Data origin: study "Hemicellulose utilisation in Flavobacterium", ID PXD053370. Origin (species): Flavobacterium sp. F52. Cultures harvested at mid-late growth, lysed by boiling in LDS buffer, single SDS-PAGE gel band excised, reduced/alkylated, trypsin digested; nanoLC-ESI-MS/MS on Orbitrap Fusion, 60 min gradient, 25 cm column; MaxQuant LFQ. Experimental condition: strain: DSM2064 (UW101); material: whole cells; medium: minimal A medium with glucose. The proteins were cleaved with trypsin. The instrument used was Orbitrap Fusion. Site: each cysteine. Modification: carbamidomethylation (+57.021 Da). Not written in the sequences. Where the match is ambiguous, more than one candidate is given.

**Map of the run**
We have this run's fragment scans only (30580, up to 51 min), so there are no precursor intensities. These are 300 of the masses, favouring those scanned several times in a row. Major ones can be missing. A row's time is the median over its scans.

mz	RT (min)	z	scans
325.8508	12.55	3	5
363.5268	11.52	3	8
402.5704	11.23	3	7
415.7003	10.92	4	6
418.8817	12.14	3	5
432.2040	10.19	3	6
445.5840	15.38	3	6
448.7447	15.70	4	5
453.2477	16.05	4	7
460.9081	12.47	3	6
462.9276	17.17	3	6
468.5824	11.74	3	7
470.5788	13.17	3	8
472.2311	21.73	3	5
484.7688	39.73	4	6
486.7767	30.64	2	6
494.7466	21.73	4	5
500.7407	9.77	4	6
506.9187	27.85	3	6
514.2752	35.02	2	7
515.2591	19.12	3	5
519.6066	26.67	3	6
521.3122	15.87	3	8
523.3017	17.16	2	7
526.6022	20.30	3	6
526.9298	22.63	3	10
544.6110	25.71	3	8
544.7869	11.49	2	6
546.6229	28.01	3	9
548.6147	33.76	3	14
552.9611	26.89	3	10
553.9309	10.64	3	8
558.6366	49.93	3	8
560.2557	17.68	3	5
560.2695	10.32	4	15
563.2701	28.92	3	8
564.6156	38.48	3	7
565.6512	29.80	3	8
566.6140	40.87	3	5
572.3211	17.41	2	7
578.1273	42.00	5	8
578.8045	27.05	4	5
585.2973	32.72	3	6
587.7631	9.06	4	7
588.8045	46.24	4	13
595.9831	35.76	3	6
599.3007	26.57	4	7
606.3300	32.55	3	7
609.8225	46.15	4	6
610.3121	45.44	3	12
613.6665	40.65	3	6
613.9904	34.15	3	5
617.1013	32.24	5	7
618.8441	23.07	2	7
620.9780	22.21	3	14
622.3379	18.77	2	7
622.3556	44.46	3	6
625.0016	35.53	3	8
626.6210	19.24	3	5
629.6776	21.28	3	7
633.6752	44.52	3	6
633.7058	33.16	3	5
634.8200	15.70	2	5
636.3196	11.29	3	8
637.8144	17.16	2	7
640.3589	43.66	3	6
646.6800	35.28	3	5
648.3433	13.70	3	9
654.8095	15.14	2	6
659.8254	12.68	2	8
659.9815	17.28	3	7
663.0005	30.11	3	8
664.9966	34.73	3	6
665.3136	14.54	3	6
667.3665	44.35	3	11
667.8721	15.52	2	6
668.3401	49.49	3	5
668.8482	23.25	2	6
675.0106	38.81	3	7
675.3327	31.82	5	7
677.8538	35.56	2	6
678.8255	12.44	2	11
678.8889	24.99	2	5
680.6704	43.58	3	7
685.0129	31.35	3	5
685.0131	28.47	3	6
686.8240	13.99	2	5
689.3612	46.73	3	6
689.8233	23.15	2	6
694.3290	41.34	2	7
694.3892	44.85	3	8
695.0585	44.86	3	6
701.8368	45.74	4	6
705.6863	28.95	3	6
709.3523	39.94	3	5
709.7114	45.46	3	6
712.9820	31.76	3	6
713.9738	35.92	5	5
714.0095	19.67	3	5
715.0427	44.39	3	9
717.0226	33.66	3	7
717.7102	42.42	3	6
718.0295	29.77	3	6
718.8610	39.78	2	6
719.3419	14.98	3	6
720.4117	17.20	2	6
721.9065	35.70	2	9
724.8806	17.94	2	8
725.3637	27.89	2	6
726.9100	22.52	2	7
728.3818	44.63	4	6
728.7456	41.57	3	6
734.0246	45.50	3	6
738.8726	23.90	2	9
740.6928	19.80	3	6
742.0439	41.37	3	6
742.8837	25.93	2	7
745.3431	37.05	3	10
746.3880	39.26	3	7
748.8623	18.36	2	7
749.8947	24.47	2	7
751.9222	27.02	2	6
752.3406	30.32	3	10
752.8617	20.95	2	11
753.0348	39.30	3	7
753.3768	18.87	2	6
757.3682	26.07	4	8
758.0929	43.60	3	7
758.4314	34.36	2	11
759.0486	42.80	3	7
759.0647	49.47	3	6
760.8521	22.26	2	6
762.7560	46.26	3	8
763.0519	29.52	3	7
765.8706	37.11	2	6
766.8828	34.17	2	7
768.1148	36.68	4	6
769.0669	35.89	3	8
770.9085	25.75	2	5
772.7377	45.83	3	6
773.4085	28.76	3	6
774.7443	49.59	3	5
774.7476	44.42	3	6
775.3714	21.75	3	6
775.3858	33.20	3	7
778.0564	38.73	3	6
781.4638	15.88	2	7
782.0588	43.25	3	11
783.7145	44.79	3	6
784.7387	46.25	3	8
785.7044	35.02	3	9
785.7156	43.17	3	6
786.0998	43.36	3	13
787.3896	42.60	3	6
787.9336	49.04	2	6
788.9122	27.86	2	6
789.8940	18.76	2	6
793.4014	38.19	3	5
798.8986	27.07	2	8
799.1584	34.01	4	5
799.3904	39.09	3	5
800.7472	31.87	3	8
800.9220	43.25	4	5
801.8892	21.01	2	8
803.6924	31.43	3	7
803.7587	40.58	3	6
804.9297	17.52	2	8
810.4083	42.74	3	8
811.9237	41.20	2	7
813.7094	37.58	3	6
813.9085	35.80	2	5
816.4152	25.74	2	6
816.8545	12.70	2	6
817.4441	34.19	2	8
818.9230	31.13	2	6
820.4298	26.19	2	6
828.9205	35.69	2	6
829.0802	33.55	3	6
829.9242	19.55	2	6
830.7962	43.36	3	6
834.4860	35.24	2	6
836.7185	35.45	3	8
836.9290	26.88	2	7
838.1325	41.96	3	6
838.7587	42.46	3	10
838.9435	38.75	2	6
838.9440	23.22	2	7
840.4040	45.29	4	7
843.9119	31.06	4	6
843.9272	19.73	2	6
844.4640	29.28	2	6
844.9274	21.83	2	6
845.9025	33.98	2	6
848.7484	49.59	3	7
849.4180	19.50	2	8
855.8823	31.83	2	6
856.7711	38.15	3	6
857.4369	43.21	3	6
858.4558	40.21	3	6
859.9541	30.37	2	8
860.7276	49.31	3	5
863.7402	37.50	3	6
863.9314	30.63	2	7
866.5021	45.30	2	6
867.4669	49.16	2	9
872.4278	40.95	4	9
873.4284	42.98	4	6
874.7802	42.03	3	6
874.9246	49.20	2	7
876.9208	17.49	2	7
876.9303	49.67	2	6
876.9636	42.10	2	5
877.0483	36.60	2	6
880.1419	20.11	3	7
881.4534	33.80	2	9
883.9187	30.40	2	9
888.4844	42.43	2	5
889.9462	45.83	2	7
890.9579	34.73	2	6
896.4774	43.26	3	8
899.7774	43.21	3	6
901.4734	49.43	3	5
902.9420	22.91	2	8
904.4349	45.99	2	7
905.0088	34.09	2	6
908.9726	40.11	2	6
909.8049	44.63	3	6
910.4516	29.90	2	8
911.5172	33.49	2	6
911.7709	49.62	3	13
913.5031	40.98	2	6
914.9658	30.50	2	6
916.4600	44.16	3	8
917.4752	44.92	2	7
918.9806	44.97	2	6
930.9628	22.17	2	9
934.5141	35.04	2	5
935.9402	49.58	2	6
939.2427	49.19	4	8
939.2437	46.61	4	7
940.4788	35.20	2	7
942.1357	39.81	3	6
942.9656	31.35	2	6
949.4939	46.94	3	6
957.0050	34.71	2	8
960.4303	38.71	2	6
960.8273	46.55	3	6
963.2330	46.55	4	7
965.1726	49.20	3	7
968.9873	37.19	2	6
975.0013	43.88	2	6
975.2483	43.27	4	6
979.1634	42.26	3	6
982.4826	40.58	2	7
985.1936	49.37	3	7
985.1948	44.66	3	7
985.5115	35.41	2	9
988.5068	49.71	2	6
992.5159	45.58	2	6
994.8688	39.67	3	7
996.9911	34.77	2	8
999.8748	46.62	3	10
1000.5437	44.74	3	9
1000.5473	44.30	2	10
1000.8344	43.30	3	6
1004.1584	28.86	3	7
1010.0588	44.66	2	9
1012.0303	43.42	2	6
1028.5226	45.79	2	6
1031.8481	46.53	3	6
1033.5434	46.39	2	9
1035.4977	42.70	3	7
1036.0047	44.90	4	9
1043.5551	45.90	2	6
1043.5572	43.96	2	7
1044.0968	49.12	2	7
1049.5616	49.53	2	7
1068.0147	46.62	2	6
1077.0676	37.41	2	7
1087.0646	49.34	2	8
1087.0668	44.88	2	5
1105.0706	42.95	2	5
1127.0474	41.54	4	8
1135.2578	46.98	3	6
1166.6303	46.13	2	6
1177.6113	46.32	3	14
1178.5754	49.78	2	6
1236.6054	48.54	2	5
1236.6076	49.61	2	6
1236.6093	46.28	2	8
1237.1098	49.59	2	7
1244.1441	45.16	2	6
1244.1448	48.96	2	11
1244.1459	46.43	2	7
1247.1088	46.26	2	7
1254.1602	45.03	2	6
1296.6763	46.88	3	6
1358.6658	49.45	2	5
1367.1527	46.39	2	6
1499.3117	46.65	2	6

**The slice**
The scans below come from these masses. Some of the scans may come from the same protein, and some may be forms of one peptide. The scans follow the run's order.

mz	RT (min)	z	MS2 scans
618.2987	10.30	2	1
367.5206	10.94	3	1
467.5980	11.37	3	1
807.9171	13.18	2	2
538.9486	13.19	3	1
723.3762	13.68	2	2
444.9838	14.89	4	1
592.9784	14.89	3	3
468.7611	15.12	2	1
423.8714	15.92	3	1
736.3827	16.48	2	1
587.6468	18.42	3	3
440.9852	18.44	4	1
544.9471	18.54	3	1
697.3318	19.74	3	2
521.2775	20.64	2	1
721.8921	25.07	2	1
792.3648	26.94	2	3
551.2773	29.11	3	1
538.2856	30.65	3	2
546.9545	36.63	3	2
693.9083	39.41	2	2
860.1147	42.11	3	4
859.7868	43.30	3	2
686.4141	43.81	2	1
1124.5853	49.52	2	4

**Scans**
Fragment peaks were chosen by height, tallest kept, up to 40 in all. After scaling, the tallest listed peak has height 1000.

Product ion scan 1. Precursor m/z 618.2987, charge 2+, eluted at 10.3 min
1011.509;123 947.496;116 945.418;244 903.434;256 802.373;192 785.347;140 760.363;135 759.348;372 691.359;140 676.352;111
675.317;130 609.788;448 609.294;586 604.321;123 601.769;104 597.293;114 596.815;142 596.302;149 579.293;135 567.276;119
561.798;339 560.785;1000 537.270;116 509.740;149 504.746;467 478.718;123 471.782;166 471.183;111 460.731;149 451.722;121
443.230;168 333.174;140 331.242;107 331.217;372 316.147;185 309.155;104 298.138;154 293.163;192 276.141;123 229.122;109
Matched peaks:
331.22: y2
604.32: y5
691.36: y6
460.73: y8^2
560.79: y10^2
229.12: b2
316.15: b3
443.23: y3-17
802.37: y7-17
903.43: y8-17
451.72: y8-18^2
298.14: b3-18
609.29: precursor-18^2
609.79: precursor-17^2
Call: DISTQSSGERR
Match confidence: 99%
Other candidates: nothing close

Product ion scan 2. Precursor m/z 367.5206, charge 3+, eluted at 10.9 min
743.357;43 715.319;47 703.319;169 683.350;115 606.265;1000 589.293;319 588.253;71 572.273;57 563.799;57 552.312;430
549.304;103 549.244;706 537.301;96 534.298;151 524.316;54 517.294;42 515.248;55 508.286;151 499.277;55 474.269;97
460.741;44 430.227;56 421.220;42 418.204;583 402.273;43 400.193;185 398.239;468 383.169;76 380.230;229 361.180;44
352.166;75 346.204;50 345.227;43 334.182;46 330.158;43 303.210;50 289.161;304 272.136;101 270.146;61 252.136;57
Matched peaks:
289.16: y2
418.20: y3
549.24: y4
606.27: y5
703.32: y6
352.17: y6^2
398.24: b4
552.31: b6
683.35: b7
272.14: y2-17
400.19: y3-18
588.25: y5-18
380.23: b4-18
534.30: b6-18
524.32: a6
270.15: internal PAT
Call: KPATPGMENR
Match confidence: 99%
Other candidates: nothing close
From: Cytosol non-specific dipeptidase (NU08_3654, A0A444VUF1, Flavobacterium anhuiense)

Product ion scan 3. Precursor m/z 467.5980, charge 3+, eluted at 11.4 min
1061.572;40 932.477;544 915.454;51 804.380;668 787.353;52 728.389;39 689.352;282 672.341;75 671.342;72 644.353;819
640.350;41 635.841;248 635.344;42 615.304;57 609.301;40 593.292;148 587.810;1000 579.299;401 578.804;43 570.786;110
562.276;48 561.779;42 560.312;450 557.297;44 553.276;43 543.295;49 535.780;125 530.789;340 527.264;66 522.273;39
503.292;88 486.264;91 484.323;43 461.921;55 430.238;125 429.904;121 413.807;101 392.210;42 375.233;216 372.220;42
Matched peaks:
375.23: y3
503.29: y4
560.31: y5
689.35: y6
804.38: y7
932.48: y8
530.79: y9^2
587.81: y10^2
392.21: y10^3
644.35: y11^2
429.90: y11^3
557.30: b10^2
486.26: y4-17
671.34: y6-18
787.35: y7-17
915.45: y8-17
522.27: y9-17^2
578.80: y10-18^2
579.30: y10-17^2
635.34: y11-18^2
635.84: y11-17^2
461.92: precursor-17^3
372.22: internal KKD
484.32: internal LNKK
430.24: y11^3 isotope
Call: LLNKKDEGQSIR
Match confidence: 99%
Other candidates: nothing close

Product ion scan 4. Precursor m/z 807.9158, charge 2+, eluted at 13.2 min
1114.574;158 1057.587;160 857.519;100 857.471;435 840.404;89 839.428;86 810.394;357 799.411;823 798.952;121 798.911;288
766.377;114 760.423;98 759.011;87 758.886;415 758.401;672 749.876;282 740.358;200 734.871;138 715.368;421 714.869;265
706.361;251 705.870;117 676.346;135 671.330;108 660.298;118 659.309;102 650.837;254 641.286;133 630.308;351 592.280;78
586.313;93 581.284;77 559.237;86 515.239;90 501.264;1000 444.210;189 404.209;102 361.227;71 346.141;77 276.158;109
Matched peaks:
276.16: y2
404.21: y3
501.26: y4
630.31: y5
758.40: y6
857.47: y7
1057.59: y9
586.31: y10^2
650.84: y11^2
714.87: y12^2
444.21: b4
659.31: b6
1114.57: b10
734.87: b13^2
705.87: y12-18^2
706.36: y12-17^2
749.88: y13-17^2
641.29: b6-18
740.36: b7-18
839.43: b8-18
840.40: b8-17
798.91: precursor-18^2
799.41: precursor-17^2
715.37: y12^2 isotope
Call: VSQENTVVKEPQEK
Match confidence: 99%
Other candidates: nothing close

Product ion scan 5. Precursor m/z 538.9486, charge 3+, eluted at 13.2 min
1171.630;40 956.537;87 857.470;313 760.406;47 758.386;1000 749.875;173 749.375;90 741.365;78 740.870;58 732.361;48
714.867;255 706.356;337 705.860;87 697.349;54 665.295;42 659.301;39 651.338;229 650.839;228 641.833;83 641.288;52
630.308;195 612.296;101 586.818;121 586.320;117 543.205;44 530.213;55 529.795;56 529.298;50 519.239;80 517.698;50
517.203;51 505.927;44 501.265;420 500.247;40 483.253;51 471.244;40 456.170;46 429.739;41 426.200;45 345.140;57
Same neutral mass as scan 4, in a different charge state and at about the same time. Recurring here: scan 4's b6, y4, y5, y7, y10^2, y11^2 and y12^2.
Matched peaks:
501.27: y4
630.31: y5
857.47: y7
956.54: y8
529.30: y9^2
1171.63: y10
586.32: y10^2
650.84: y11^2
714.87: y12^2
758.39: y13^2
505.93: y13^3
659.30: b6
483.25: y4-18
612.30: y5-18
641.83: y11-18^2
705.86: y12-18^2
706.36: y12-17^2
749.38: y13-18^2
749.88: y13-17^2
426.20: b4-18
641.29: b6-18
345.14: internal SQE
529.80: y9^2 isotope
586.82: y10^2 isotope
651.34: y11^2 isotope
Call: VSQENTVVKEPQEK
Match confidence: 99%
Other candidates: nothing close

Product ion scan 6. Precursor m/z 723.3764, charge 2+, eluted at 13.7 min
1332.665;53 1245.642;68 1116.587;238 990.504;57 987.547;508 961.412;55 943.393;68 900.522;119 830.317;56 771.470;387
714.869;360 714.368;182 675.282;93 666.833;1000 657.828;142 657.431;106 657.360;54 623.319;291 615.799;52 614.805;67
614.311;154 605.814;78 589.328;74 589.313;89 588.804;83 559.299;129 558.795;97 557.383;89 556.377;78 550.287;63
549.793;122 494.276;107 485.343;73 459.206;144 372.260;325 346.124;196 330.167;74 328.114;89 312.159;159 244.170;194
Matched peaks:
244.17: y2
372.26: y3
485.34: y4
556.38: y5
657.43: y6
771.47: y7
900.52: y8
987.55: y9
494.28: y9^2
1116.59: y10
558.80: y10^2
1245.64: y11
623.32: y11^2
1332.67: y12
666.83: y12^2
330.17: b3
459.21: b4
675.28: b6
961.41: b9
549.79: y10-18^2
550.29: y10-17^2
614.31: y11-18^2
614.81: y11-17^2
657.83: y12-18^2
312.16: b3-18
943.39: b9-18
714.37: precursor-18^2
714.87: precursor-17^2
328.11: internal SEE-18
346.12: internal SEE
559.30: y10^2 isotope
Call: ISEESENTALKPK
Match confidence: 99%
Other candidates: nothing close

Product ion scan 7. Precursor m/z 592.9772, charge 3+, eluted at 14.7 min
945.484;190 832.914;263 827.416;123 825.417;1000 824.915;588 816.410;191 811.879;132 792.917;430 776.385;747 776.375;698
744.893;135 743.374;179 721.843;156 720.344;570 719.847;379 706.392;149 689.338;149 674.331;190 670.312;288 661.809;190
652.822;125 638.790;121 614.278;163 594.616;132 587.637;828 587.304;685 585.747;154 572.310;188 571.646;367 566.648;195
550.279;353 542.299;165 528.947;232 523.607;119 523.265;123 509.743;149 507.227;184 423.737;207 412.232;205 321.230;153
Matched peaks:
412.23: y3
670.31: y11^2
719.85: y12^2
776.39: y13^2
824.92: y14^2
550.28: y14^3
792.92: y14-64^2
321.23: b3-18
743.37: b13-17^2
571.65: precursor-64^3
587.30: precursor-17^3
587.64: precursor-17^3 isotope
720.34: y12^2 isotope
825.42: y14^2 isotope
Call: KPIVMQGHLDM[+15.9949]VHQK
Match confidence: 60%
Other candidates: KPIVM[+15.9949]QGHLDMVHQK (prob. 30%)
The fragments leave the site open.
From: Cytosol non-specific dipeptidase (NU08_3654, A0A444VUF1, Flavobacterium anhuiense)

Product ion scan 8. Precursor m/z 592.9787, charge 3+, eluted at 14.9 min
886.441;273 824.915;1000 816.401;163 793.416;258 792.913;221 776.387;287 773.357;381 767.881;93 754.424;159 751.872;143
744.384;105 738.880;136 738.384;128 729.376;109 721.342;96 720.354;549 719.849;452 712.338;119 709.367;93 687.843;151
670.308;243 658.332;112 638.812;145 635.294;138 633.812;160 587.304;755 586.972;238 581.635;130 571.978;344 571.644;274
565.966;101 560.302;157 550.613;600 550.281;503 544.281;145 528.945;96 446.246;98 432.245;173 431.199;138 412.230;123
Matched peaks:
412.23: y3
658.33: y5
773.36: y6
886.44: y7
670.31: y11^2
719.85: y12^2
776.39: y13^2
824.92: y14^2
550.28: y14^3
754.42: b7
446.25: b8^2
560.30: b10^2
633.81: b11^2
751.87: b13^2
687.84: y12-64^2
744.38: y13-64^2
767.88: y13-17^2
792.91: y14-64^2
816.40: y14-17^2
571.64: precursor-64^3
586.97: precursor-18^3
587.30: precursor-17^3
550.61: y14^3 isotope
571.98: precursor-64^3 isotope
720.35: y12^2 isotope
793.42: y14-64^2 isotope
Call: KPIVMQGHLDM[+15.9949]VHQK
Match confidence: 99%
Other candidates: nothing close
From: Cytosol non-specific dipeptidase (NU08_3654, A0A444VUF1, Flavobacterium anhuiense)

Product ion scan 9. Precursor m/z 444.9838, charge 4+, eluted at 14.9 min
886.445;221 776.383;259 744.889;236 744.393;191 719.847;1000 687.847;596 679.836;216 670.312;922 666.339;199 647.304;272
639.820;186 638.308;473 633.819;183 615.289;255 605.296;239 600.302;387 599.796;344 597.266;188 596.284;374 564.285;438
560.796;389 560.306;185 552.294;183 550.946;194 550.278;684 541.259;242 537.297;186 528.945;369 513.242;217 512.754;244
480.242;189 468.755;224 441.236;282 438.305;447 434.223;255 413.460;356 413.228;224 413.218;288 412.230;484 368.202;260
The same neutral mass as scan 8, at another charge and at about the same time. Shared peaks include that scan's b10^2, b11^2, y3, y7, y11^2, y12^2, y13^2 and y14^3.
Matched peaks:
412.23: y3
886.45: y7
670.31: y11^2
719.85: y12^2
480.24: y12^3
776.38: y13^2
550.28: y14^3
438.31: b4
560.31: b10^2
633.82: b11^2
596.28: y10-17^2
687.85: y12-64^2
744.39: y13-64^2
744.89: y13-64^2 isotope
Call: KPIVMQGHLDM[+15.9949]VHQK
Match confidence: 98%
Other candidates: nothing close
From: Cytosol non-specific dipeptidase (NU08_3654, A0A444VUF1, Flavobacterium anhuiense)

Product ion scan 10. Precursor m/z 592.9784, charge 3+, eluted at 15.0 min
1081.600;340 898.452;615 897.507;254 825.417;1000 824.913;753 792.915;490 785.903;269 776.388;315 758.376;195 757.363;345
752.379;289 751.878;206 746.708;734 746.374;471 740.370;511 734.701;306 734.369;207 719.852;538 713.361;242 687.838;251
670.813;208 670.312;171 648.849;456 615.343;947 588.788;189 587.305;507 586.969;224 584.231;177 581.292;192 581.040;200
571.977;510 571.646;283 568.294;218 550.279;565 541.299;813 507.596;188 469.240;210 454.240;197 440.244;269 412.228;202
Same precursor as scan 8 and at about the same time. A modification may sit on another residue here, which would move the fragments between the two sites. Recurring here: scan 8's b13^2, y3, y11^2, y12^2, y13^2, y14^2 and y14^3.
Matched peaks:
412.23: y3
757.36: y6
670.31: y11^2
719.85: y12^2
776.39: y13^2
824.91: y14^2
550.28: y14^3
454.24: b8^2
568.29: b10^2
751.88: b13^2
792.92: y14-64^2
571.65: precursor-64^3
586.97: precursor-18^3
587.31: precursor-17^3
571.98: precursor-64^3 isotope
670.81: y11^2 isotope
752.38: b13^2 isotope
825.42: y14^2 isotope
Call: KPIVM[+15.9949]QGHLDMVHQK
Match confidence: 99%
Other candidates: nothing close
From: Cytosol non-specific dipeptidase (NU08_3654, A0A444VUF1, Flavobacterium anhuiense)

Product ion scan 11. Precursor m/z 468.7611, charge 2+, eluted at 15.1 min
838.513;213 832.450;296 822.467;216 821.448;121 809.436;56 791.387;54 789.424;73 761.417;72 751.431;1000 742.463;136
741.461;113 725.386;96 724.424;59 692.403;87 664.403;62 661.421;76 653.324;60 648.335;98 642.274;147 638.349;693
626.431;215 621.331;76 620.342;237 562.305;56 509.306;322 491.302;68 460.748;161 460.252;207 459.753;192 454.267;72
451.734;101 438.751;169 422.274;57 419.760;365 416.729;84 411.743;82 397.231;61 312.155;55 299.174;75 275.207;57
Matched peaks:
275.21: y2
422.27: y3
509.31: y4
638.35: y5
751.43: y6
822.47: y7
411.74: y7^2
299.17: b3
491.30: y4-18
620.34: y5-18
621.33: y5-17
459.75: precursor-18^2
460.25: precursor-17^2
Call: NALESFKK
Match confidence: 99%
Other candidates: nothing close
From: Protease 4 (sppA, A0AAC9GH22, Flavobacterium anhuiense)

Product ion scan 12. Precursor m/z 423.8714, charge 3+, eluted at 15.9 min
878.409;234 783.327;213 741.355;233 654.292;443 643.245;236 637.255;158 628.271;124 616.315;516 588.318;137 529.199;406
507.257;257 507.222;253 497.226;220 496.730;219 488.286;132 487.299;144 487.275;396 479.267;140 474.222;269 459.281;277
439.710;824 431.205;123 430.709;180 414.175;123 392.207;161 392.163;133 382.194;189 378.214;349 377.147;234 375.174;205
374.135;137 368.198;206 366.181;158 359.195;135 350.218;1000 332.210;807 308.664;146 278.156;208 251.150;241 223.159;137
Matched peaks:
278.16: y2
507.22: y4
654.29: y5
783.33: y6
251.15: b2
350.22: b3
487.28: b4
616.32: b5
308.66: b5^2
382.19: b6^2
878.41: b7
439.71: b7^2
496.73: b8^2
375.17: y3-17
637.26: y5-17
332.21: b3-18
430.71: b7-18^2
223.16: a2
459.28: a4
377.15: internal FDN
414.18: internal HEF
529.20: internal HEFD
Call: HLVHEFDNMK
Match confidence: 99%
Other candidates: nothing close

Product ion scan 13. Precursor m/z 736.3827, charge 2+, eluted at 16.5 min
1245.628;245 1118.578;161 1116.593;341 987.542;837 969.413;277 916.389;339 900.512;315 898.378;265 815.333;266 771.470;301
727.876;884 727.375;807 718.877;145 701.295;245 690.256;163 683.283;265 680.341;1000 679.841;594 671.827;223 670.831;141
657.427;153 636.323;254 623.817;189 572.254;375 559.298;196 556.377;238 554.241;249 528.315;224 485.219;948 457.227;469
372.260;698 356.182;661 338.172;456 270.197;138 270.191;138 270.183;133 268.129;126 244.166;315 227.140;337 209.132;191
Against scan 6, this peptide measures about 26.01 Da heavier. Recurring here: scan 6's y3, y5, y6, y7, y8, y9, y10 and y11. Moved by the same mass: scan 6's b3 to 356.18, b4 to 485.22, b6 to 701.30.
Matched peaks:
244.17: y2
372.26: y3
556.38: y5
657.43: y6
771.47: y7
900.51: y8
987.54: y9
1116.59: y10
1245.63: y11
227.14: b2
356.18: b3
485.22: b4
572.25: b5
701.30: b6
815.33: b7
916.39: b8
209.13: b2-18
338.17: b3-18
554.24: b5-18
683.28: b6-18
898.38: b8-18
969.41: b9-18
457.23: a4
727.38: precursor-18^2
727.88: precursor-17^2
Call: [+26.0157]-ISEESENTALKPK
Match confidence: 70%
Other candidates: nothing close

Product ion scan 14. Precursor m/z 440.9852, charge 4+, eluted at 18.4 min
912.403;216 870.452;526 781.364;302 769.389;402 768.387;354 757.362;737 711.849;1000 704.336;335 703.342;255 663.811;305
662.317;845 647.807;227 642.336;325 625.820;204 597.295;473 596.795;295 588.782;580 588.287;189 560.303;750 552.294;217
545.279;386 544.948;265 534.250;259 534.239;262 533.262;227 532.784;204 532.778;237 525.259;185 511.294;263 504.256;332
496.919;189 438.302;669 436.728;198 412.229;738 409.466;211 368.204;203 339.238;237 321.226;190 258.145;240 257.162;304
Against scan 9, the neutral mass is about 15.99 Da lighter. Shared peaks include scan 9's b4, b10^2 and y3. Moved by the same mass, divided by the ion's charge: scan 9's b11^2 to 625.82, y7 to 870.45, y11^2 to 662.32, y12^2 to 711.85, y13^2 to 768.39.
Matched peaks:
412.23: y3
511.29: y4
642.34: y5
757.36: y6
870.45: y7
504.26: y8^2
596.80: y10^2
662.32: y11^2
711.85: y12^2
768.39: y13^2
544.95: y14^3
339.24: b3
438.30: b4
560.30: b10^2
625.82: b11^2
257.16: y2-18
258.15: y2-17
588.29: y10-17^2
703.34: y12-17^2
321.23: b3-18
436.73: precursor-17^4
545.28: y14^3 isotope
Call: KPIVMQGHLDMVHQK
Match confidence: 99%
Other candidates: nothing close
From: Cytosol non-specific dipeptidase (NU08_3654, A0A444VUF1, Flavobacterium anhuiense)

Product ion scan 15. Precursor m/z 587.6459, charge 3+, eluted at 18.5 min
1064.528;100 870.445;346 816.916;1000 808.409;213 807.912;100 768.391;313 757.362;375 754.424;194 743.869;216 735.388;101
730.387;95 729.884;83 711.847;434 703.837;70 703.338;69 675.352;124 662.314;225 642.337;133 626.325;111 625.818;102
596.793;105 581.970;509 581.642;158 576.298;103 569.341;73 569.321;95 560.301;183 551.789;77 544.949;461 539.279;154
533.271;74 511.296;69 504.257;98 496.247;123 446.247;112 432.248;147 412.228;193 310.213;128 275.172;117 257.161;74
The same neutral mass as scan 14, at another charge and at about the same time. Shared peaks include scan 14's y6, y7, y8^2, y10^2, y11^2, y12^2, y13^2 and y14^3.
Matched peaks:
275.17: y2
412.23: y3
511.30: y4
642.34: y5
757.36: y6
870.45: y7
504.26: y8^2
1064.53: y9
596.79: y10^2
662.31: y11^2
711.85: y12^2
768.39: y13^2
816.92: y14^2
544.95: y14^3
569.34: b5
754.42: b7
446.25: b8^2
560.30: b10^2
625.82: b11^2
675.35: b12^2
807.91: b14^2
257.16: y2-18
703.34: y12-17^2
808.41: y14-17^2
551.79: b10-17^2
581.64: precursor-18^3
581.97: precursor-17^3
310.21: internal PIV
626.33: internal PIVMQG
703.84: y12-17^2 isotope
Call: KPIVMQGHLDMVHQK
Match confidence: 99%
Other candidates: nothing close
From: Cytosol non-specific dipeptidase (NU08_3654, A0A444VUF1, Flavobacterium anhuiense)

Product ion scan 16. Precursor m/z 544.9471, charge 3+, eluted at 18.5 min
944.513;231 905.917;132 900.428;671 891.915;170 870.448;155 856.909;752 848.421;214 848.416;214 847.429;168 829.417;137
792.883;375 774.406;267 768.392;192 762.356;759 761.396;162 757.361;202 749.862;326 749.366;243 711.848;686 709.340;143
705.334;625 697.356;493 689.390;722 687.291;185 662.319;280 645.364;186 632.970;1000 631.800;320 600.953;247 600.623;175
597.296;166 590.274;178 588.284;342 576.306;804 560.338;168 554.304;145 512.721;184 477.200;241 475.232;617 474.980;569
Relative to scan 14, the neutral mass is about 128.09 Da lighter. The peaks in common include that scan's y6, y7, y11^2, y12^2 and y13^2.
Matched peaks:
757.36: y6
870.45: y7
662.32: y11^2
711.85: y12^2
768.39: y13^2
588.28: y10-17^2
Call: PIVMQGHLDMVHQK
Match confidence: 65%
Other candidates: nothing close
From: Cytosol non-specific dipeptidase (NU08_3654, A0A444VUF1, Flavobacterium anhuiense), if the peptide is right

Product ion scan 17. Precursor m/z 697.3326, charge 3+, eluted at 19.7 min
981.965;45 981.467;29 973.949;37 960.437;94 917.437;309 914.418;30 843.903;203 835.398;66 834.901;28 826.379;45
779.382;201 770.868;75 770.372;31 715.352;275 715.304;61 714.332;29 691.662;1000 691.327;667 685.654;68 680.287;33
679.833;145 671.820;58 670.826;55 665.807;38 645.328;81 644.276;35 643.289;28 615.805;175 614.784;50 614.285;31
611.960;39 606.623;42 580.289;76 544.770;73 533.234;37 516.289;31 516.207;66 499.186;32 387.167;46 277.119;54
Matched peaks:
516.29: y4
645.33: y5
960.44: y8
544.77: y9^2
580.29: y10^2
615.81: y11^2
679.83: y12^2
715.35: y13^2
779.38: y14^2
843.90: y15^2
917.44: y16^2
611.96: y16^3
981.47: y17^2
533.23: b4
670.83: y12-18^2
770.37: y14-18^2
770.87: y14-17^2
834.90: y15-18^2
387.17: b3-17
516.21: b4-17
715.30: b6-17
614.29: b11-18^2
614.78: b11-17^2
691.33: precursor-18^3
691.66: precursor-17^3
277.12: internal FE
981.97: y17^2 isotope
Call: QQFEQAQAAKDEAENQVR
Match confidence: 99%
Other candidates: nothing close

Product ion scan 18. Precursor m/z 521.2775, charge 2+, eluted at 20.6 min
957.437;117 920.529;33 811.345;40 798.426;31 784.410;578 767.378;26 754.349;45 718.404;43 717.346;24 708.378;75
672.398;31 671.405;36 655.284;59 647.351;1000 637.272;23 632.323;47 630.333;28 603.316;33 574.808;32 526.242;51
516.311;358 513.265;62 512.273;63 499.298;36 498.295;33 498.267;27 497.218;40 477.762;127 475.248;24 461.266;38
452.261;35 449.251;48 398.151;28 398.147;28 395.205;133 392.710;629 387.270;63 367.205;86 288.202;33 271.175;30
Matched peaks:
288.20: y2
387.27: y3
516.31: y4
647.35: y5
784.41: y6
392.71: y6^2
449.25: y7^2
477.76: y8^2
395.21: b4
526.24: b5
655.28: b6
754.35: b7
271.18: y2-17
767.38: y6-17
637.27: b6-18
367.21: a4
512.27: precursor-18^2
398.15: internal HME
497.22: internal HMEV
Call: SGIHMEVIR
Match confidence: 99%
Other candidates: nothing close
From: Protease 4 (sppA, A0AAC9GH22, Flavobacterium anhuiense)

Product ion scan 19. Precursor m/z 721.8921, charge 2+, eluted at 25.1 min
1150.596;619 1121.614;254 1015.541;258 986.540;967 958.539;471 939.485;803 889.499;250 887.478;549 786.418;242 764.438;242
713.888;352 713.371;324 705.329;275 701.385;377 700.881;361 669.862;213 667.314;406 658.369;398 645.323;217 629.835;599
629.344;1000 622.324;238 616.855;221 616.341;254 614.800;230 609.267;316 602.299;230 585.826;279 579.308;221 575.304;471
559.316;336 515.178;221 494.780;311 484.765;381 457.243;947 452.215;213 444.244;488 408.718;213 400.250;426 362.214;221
Matched peaks:
457.24: y3
939.49: y8
629.84: y10^2
658.37: b6
786.42: b7
887.48: b8
444.24: b8^2
986.54: b9
575.30: b10^2
484.77: b9-18^2
958.54: a9
713.37: precursor-17^2
Call: AIYRPGQTVYFK
Match confidence: 99%
Other candidates: nothing close

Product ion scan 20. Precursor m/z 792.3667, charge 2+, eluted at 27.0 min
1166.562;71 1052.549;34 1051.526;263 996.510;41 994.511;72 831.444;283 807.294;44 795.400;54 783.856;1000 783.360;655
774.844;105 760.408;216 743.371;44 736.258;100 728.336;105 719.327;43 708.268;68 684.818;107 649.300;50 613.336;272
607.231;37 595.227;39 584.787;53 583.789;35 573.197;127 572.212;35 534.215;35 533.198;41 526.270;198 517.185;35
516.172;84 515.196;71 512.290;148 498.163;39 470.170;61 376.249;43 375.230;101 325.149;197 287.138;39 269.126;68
Matched peaks:
375.23: y3
512.29: y4
613.34: y5
760.41: y6
831.44: y7
994.51: y8
1051.53: y9
526.27: y9^2
1166.56: y10
583.79: y10^2
649.30: y11^2
684.82: y12^2
728.34: y13^2
287.14: b3
533.20: b5
743.37: y6-17
719.33: y13-18^2
269.13: b3-18
515.20: b5-18
516.17: b5-17
572.21: b6-18
573.20: b6-17
736.26: b7-17
807.29: b8-17
783.36: precursor-18^2
783.86: precursor-17^2
Call: QSAMDGYAFTHSIR
Match confidence: 99%
Other candidates: nothing close

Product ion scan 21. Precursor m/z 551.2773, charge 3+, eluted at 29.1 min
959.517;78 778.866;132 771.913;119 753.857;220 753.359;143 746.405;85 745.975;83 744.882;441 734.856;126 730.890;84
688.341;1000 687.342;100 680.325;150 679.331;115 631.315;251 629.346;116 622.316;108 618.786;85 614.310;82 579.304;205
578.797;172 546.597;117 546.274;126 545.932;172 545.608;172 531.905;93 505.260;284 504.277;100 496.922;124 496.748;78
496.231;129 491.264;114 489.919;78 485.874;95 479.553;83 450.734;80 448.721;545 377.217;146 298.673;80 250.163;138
Matched peaks:
496.23: y4
631.32: y10^2
688.34: y11^2
744.88: y12^2
496.92: y12^3
448.72: b7^2
505.26: b8^2
578.80: b9^2
622.32: b10^2
753.36: b12^2
679.33: y11-18^2
496.75: b8-17^2
687.34: b11-17^2
545.61: precursor-17^3
579.30: b9^2 isotope
753.86: b12^2 isotope
Call: YLNRPHDLFSFDK
Match confidence: 99%
Other candidates: nothing close

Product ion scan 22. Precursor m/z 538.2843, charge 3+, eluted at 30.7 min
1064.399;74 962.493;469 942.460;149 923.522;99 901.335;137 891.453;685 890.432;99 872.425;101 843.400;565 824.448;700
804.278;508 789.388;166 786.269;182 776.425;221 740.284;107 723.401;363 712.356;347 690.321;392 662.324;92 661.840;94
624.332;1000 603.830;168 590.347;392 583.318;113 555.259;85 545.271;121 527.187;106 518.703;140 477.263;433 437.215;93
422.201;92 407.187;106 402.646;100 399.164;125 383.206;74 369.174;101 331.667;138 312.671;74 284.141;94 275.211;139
Matched peaks:
275.21: y2
477.26: y4
624.33: y5
312.67: y5^2
723.40: y6
824.45: y7
923.52: y8
603.83: y10^2
407.19: b3
690.32: b5
789.39: b6
890.43: b7
872.43: b7-18
437.22: b7-17^2
662.32: a5
284.14: internal PW
383.21: internal PWV
399.16: internal DPW
Call: YKDPWVTVFSDKK
Match confidence: 99%
Other candidates: nothing close
From: Protease 4 (sppA, A0AAC9GH22, Flavobacterium anhuiense)
Probable co-eluting peptide: SM[+15.9949]THTDDPYFVMEEHLGK, charge 4, m/z 538.99; its peaks: y5 583.32, y6 712.36, b7 804.28, y7 843.40, b8 901.34, y8 942.46, b9 1064.40

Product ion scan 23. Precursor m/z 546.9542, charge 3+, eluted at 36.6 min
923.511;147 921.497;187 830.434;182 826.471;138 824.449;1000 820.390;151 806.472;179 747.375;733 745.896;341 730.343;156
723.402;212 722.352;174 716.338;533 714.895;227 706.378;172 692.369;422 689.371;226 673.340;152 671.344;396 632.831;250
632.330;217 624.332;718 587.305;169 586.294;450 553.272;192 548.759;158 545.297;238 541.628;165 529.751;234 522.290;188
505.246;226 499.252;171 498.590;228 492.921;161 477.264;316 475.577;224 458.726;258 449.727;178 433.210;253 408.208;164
Relative to scan 22, the neutral mass is about 26.01 Da heavier. Shared peaks include scan 22's y4, y5, y6, y7 and y8. Shifted by that mass: that scan's b5 to 716.34.
Matched peaks:
477.26: y4
624.33: y5
723.40: y6
824.45: y7
923.51: y8
433.21: b3
716.34: b5
408.21: b6^2
458.73: b7^2
706.38: y6-17
449.73: b7-18^2
499.25: b8-18^2
Call: [+26.0157]-YKDPWVTVFSDKK
Match confidence: 85%
Other candidates: nothing close
From: Protease 4 (sppA, A0AAC9GH22, Flavobacterium anhuiense)

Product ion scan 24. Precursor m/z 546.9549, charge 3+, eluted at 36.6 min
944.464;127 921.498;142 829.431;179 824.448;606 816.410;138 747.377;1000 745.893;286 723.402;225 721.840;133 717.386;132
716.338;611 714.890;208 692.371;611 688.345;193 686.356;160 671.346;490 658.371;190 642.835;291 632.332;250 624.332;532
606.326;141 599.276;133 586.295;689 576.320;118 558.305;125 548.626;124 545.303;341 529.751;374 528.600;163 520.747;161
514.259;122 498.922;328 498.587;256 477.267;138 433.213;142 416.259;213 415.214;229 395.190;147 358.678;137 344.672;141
Same precursor as scan 23 and at about the same time. The peaks in common include that scan's b3, b5, y4, y5, y6 and y7.
Matched peaks:
477.27: y4
624.33: y5
723.40: y6
824.45: y7
433.21: b3
716.34: b5
358.68: b5^2
606.33: y5-18
688.35: a5
Call: [+26.0157]-YKDPWVTVFSDKK
Match confidence: 85%
Other candidates: nothing close
From: Protease 4 (sppA, A0AAC9GH22, Flavobacterium anhuiense)

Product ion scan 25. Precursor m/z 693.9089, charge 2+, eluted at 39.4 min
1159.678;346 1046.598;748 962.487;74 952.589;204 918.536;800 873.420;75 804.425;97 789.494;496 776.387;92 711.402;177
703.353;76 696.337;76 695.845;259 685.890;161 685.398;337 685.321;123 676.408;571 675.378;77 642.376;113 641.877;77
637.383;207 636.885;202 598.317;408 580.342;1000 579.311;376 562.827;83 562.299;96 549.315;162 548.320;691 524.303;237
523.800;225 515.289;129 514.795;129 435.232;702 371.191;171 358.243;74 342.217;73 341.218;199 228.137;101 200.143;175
Matched peaks:
435.23: y3
548.32: y4
676.41: y5
789.49: y6
918.54: y7
1046.60: y8
523.80: y8^2
1159.68: y9
580.34: y9^2
636.89: y10^2
228.14: b2
341.22: b3
598.32: b5
711.40: b6
952.59: b8
514.80: y8-18^2
515.29: y8-17^2
685.40: precursor-17^2
371.19: internal LQE
524.30: y8^2 isotope
637.38: y10^2 isotope
Call: NILQELKLPYR
Match confidence: 99%
Other candidates: nothing close

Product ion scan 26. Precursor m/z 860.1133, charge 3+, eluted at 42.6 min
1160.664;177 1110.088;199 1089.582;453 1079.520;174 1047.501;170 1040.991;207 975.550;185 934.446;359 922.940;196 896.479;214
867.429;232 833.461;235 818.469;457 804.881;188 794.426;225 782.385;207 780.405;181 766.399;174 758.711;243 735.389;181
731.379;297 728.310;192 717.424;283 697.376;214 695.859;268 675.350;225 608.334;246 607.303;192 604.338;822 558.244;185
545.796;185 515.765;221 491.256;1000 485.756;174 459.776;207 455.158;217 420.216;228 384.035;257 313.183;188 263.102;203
Matched peaks:
420.22: y4
491.26: y5
604.34: y6
717.42: y7
818.47: y8
1089.58: y11
766.40: y15^2
934.45: b8
515.77: b9-17^2
922.94: b17-17^2
313.18: internal AQL
Call: SNKEIYAQLIDDVN[+0.9840]GVTLLAASSR
Match confidence: 25%
Other candidates: SNKEIYAQIIDDVN[+0.9840]GVTILAASSR (prob. 25%); SNKEIYAQLIDDVN[+0.9840]GVTILAASSR (prob. 25%)
The I/L forms fit the peaks equally well.
From: Large ribosomal subunit protein uL18 (rplR, A0A1G5J855, Flavobacterium anhuiense), if the peptide is right

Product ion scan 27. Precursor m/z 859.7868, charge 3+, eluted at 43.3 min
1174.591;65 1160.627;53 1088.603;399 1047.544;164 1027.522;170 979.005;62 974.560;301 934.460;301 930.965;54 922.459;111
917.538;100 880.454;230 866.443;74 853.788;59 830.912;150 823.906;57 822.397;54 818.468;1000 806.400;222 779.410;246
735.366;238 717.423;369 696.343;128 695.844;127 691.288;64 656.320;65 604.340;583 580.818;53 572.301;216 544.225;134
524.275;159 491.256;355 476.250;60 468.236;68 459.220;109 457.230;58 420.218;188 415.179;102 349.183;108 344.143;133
Matched peaks:
349.18: y3
420.22: y4
491.26: y5
604.34: y6
717.42: y7
818.47: y8
917.54: y9
974.56: y10
1088.60: y11
459.22: b4
572.30: b5
735.37: b6
806.40: b7
934.46: b8
1047.54: b9
524.28: b9^2
1160.63: b10
580.82: b10^2
695.84: b12^2
830.91: b15^2
930.97: b17^2
822.40: b15-17^2
922.46: b17-17^2
979.01: b18-17^2
853.79: precursor-18^3
457.23: internal LIDD
476.25: internal IYAQ
696.34: b12^2 isotope
Call: SNKEIYAQLIDDVNGVTILAASSR
Match confidence: 55%
Other candidates: SNKEIYAQLIDDVNGVTLLAASSR (prob. 20%); SNKEIYAQIIDDVNGVTILAASSR (prob. 20%)
The I/L forms fit the peaks equally well.
From: Large ribosomal subunit protein uL18 (rplR, A0A1G5J855, Flavobacterium anhuiense)
Probable co-eluting peptide: DLDAEFFTPAGMYIK, charge 2, m/z 859.41; its peaks: b3 344.14, b4 415.18, b5 544.23, b6 691.29, y7 779.41, y8 880.45, y9 1027.52, y10 1174.59

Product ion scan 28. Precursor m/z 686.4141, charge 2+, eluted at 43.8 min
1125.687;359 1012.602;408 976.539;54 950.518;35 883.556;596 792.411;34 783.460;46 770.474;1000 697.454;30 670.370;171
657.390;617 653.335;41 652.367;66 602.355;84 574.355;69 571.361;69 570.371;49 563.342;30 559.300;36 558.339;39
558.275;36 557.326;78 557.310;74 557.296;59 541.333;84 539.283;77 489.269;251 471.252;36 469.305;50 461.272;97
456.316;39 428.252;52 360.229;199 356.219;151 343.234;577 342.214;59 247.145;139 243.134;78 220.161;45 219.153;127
Matched peaks:
343.23: y3
456.32: y4
570.37: y5
657.39: y6
770.47: y7
883.56: y8
1012.60: y9
1125.69: y10
563.34: y10^2
247.15: b2
360.23: b3
489.27: b4
602.36: b5
342.21: b3-18
471.25: b4-18
219.15: a2
461.27: a4
574.36: a5
243.13: internal LE
356.22: internal LEI
428.25: internal ILSN
Call: FVLEILSNIPVK
Match confidence: 99%
Other candidates: nothing close
From: Cytosol non-specific dipeptidase (NU08_3654, A0A444VUF1, Flavobacterium anhuiense)

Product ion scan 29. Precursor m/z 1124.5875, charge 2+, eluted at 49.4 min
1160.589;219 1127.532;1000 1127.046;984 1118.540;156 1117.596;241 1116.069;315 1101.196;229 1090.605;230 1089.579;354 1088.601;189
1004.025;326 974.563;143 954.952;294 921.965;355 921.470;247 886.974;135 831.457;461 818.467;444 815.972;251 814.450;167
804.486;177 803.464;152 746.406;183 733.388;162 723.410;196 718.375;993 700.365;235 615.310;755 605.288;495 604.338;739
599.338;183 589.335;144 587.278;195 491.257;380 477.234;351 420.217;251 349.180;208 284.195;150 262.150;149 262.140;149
Matched peaks:
262.15: y2
349.18: y3
420.22: y4
491.26: y5
604.34: y6
818.47: y8
974.56: y10
1088.60: y11
477.23: b4
605.29: b5
718.38: b6
831.46: b7
1160.59: b10
587.28: b5-18
700.37: b6-18
803.46: a7
1116.07: precursor-17^2
Call: EIYAQLIDDVNGVTILAASSR
Match confidence: 55%
Other candidates: EIYAQLIDDVNGVTLLAASSR (prob. 20%); EIYAQIIDDVNGVTILAASSR (prob. 20%)
The I/L forms fit the peaks equally well.
From: Large ribosomal subunit protein uL18 (rplR, A0A1G5J855, Flavobacterium anhuiense)

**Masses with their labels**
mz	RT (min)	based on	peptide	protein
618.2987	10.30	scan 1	DISTQSSGERR	-
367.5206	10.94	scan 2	KPATPGMENR	Cytosol non-specific dipeptidase (A0A444VUF1)
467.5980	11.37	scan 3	LLNKKDEGQSIR	-
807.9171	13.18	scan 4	VSQENTVVKEPQEK	-
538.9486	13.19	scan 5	VSQENTVVKEPQEK	-
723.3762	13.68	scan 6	ISEESENTALKPK	-
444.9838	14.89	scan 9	KPIVMQGHLDM[+15.9949]VHQK	Cytosol non-specific dipeptidase (A0A444VUF1)
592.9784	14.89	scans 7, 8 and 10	KPIVMQGHLDM[+15.9949]VHQK	Cytosol non-specific dipeptidase (A0A444VUF1)
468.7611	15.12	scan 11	NALESFKK	sppA
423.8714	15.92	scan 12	HLVHEFDNMK	-
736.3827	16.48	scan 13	[+26.0157]-ISEESENTALKPK (uncertain)	-
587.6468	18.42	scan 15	KPIVMQGHLDMVHQK	Cytosol non-specific dipeptidase (A0A444VUF1)
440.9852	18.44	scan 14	KPIVMQGHLDMVHQK	Cytosol non-specific dipeptidase (A0A444VUF1)
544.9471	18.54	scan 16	PIVMQGHLDMVHQK (uncertain)	Cytosol non-specific dipeptidase (A0A444VUF1), if the peptide is right
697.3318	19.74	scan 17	QQFEQAQAAKDEAENQVR	-
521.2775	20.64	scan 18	SGIHMEVIR	sppA
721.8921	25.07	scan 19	AIYRPGQTVYFK	-
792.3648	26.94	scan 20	QSAMDGYAFTHSIR	-
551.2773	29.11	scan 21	YLNRPHDLFSFDK	-
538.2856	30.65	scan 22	YKDPWVTVFSDKK	sppA
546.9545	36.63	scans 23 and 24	[+26.0157]-YKDPWVTVFSDKK	sppA
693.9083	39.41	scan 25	NILQELKLPYR	-
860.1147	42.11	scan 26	SNKEIYAQLIDDVN[+0.9840]GVTLLAASSR (only a guess)	rplR, if the peptide is right
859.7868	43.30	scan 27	SNKEIYAQLIDDVNGVTILAASSR (I or L uncertain)	rplR
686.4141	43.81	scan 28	FVLEILSNIPVK	Cytosol non-specific dipeptidase (A0A444VUF1)
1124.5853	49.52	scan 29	EIYAQLIDDVNGVTILAASSR (I or L uncertain)	rplR

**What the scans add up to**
- Scans 2, 7, 8, 9, 10, 14, 15 and 28: 3 peptides of Cytosol non-specific dipeptidase (NU08_3654, A0A444VUF1, Flavobacterium anhuiense). These scans cover residues 60-84 and 475-486 of its 486 residues. Scan 16 may belong here too.
- Scans 11, 18, 22, 23 and 24: 3 peptides of Protease 4 (sppA, A0AAC9GH22, Flavobacterium anhuiense). These scans cover residues 61-73, 115-122 and 175-183 of its 585 residues.
- Scans 27 and 29: 2 peptides of Large ribosomal subunit protein uL18 (rplR, A0A1G5J855, Flavobacterium anhuiense). These scans cover residues 34-57 of its 116 residues. Scan 26 may belong here too.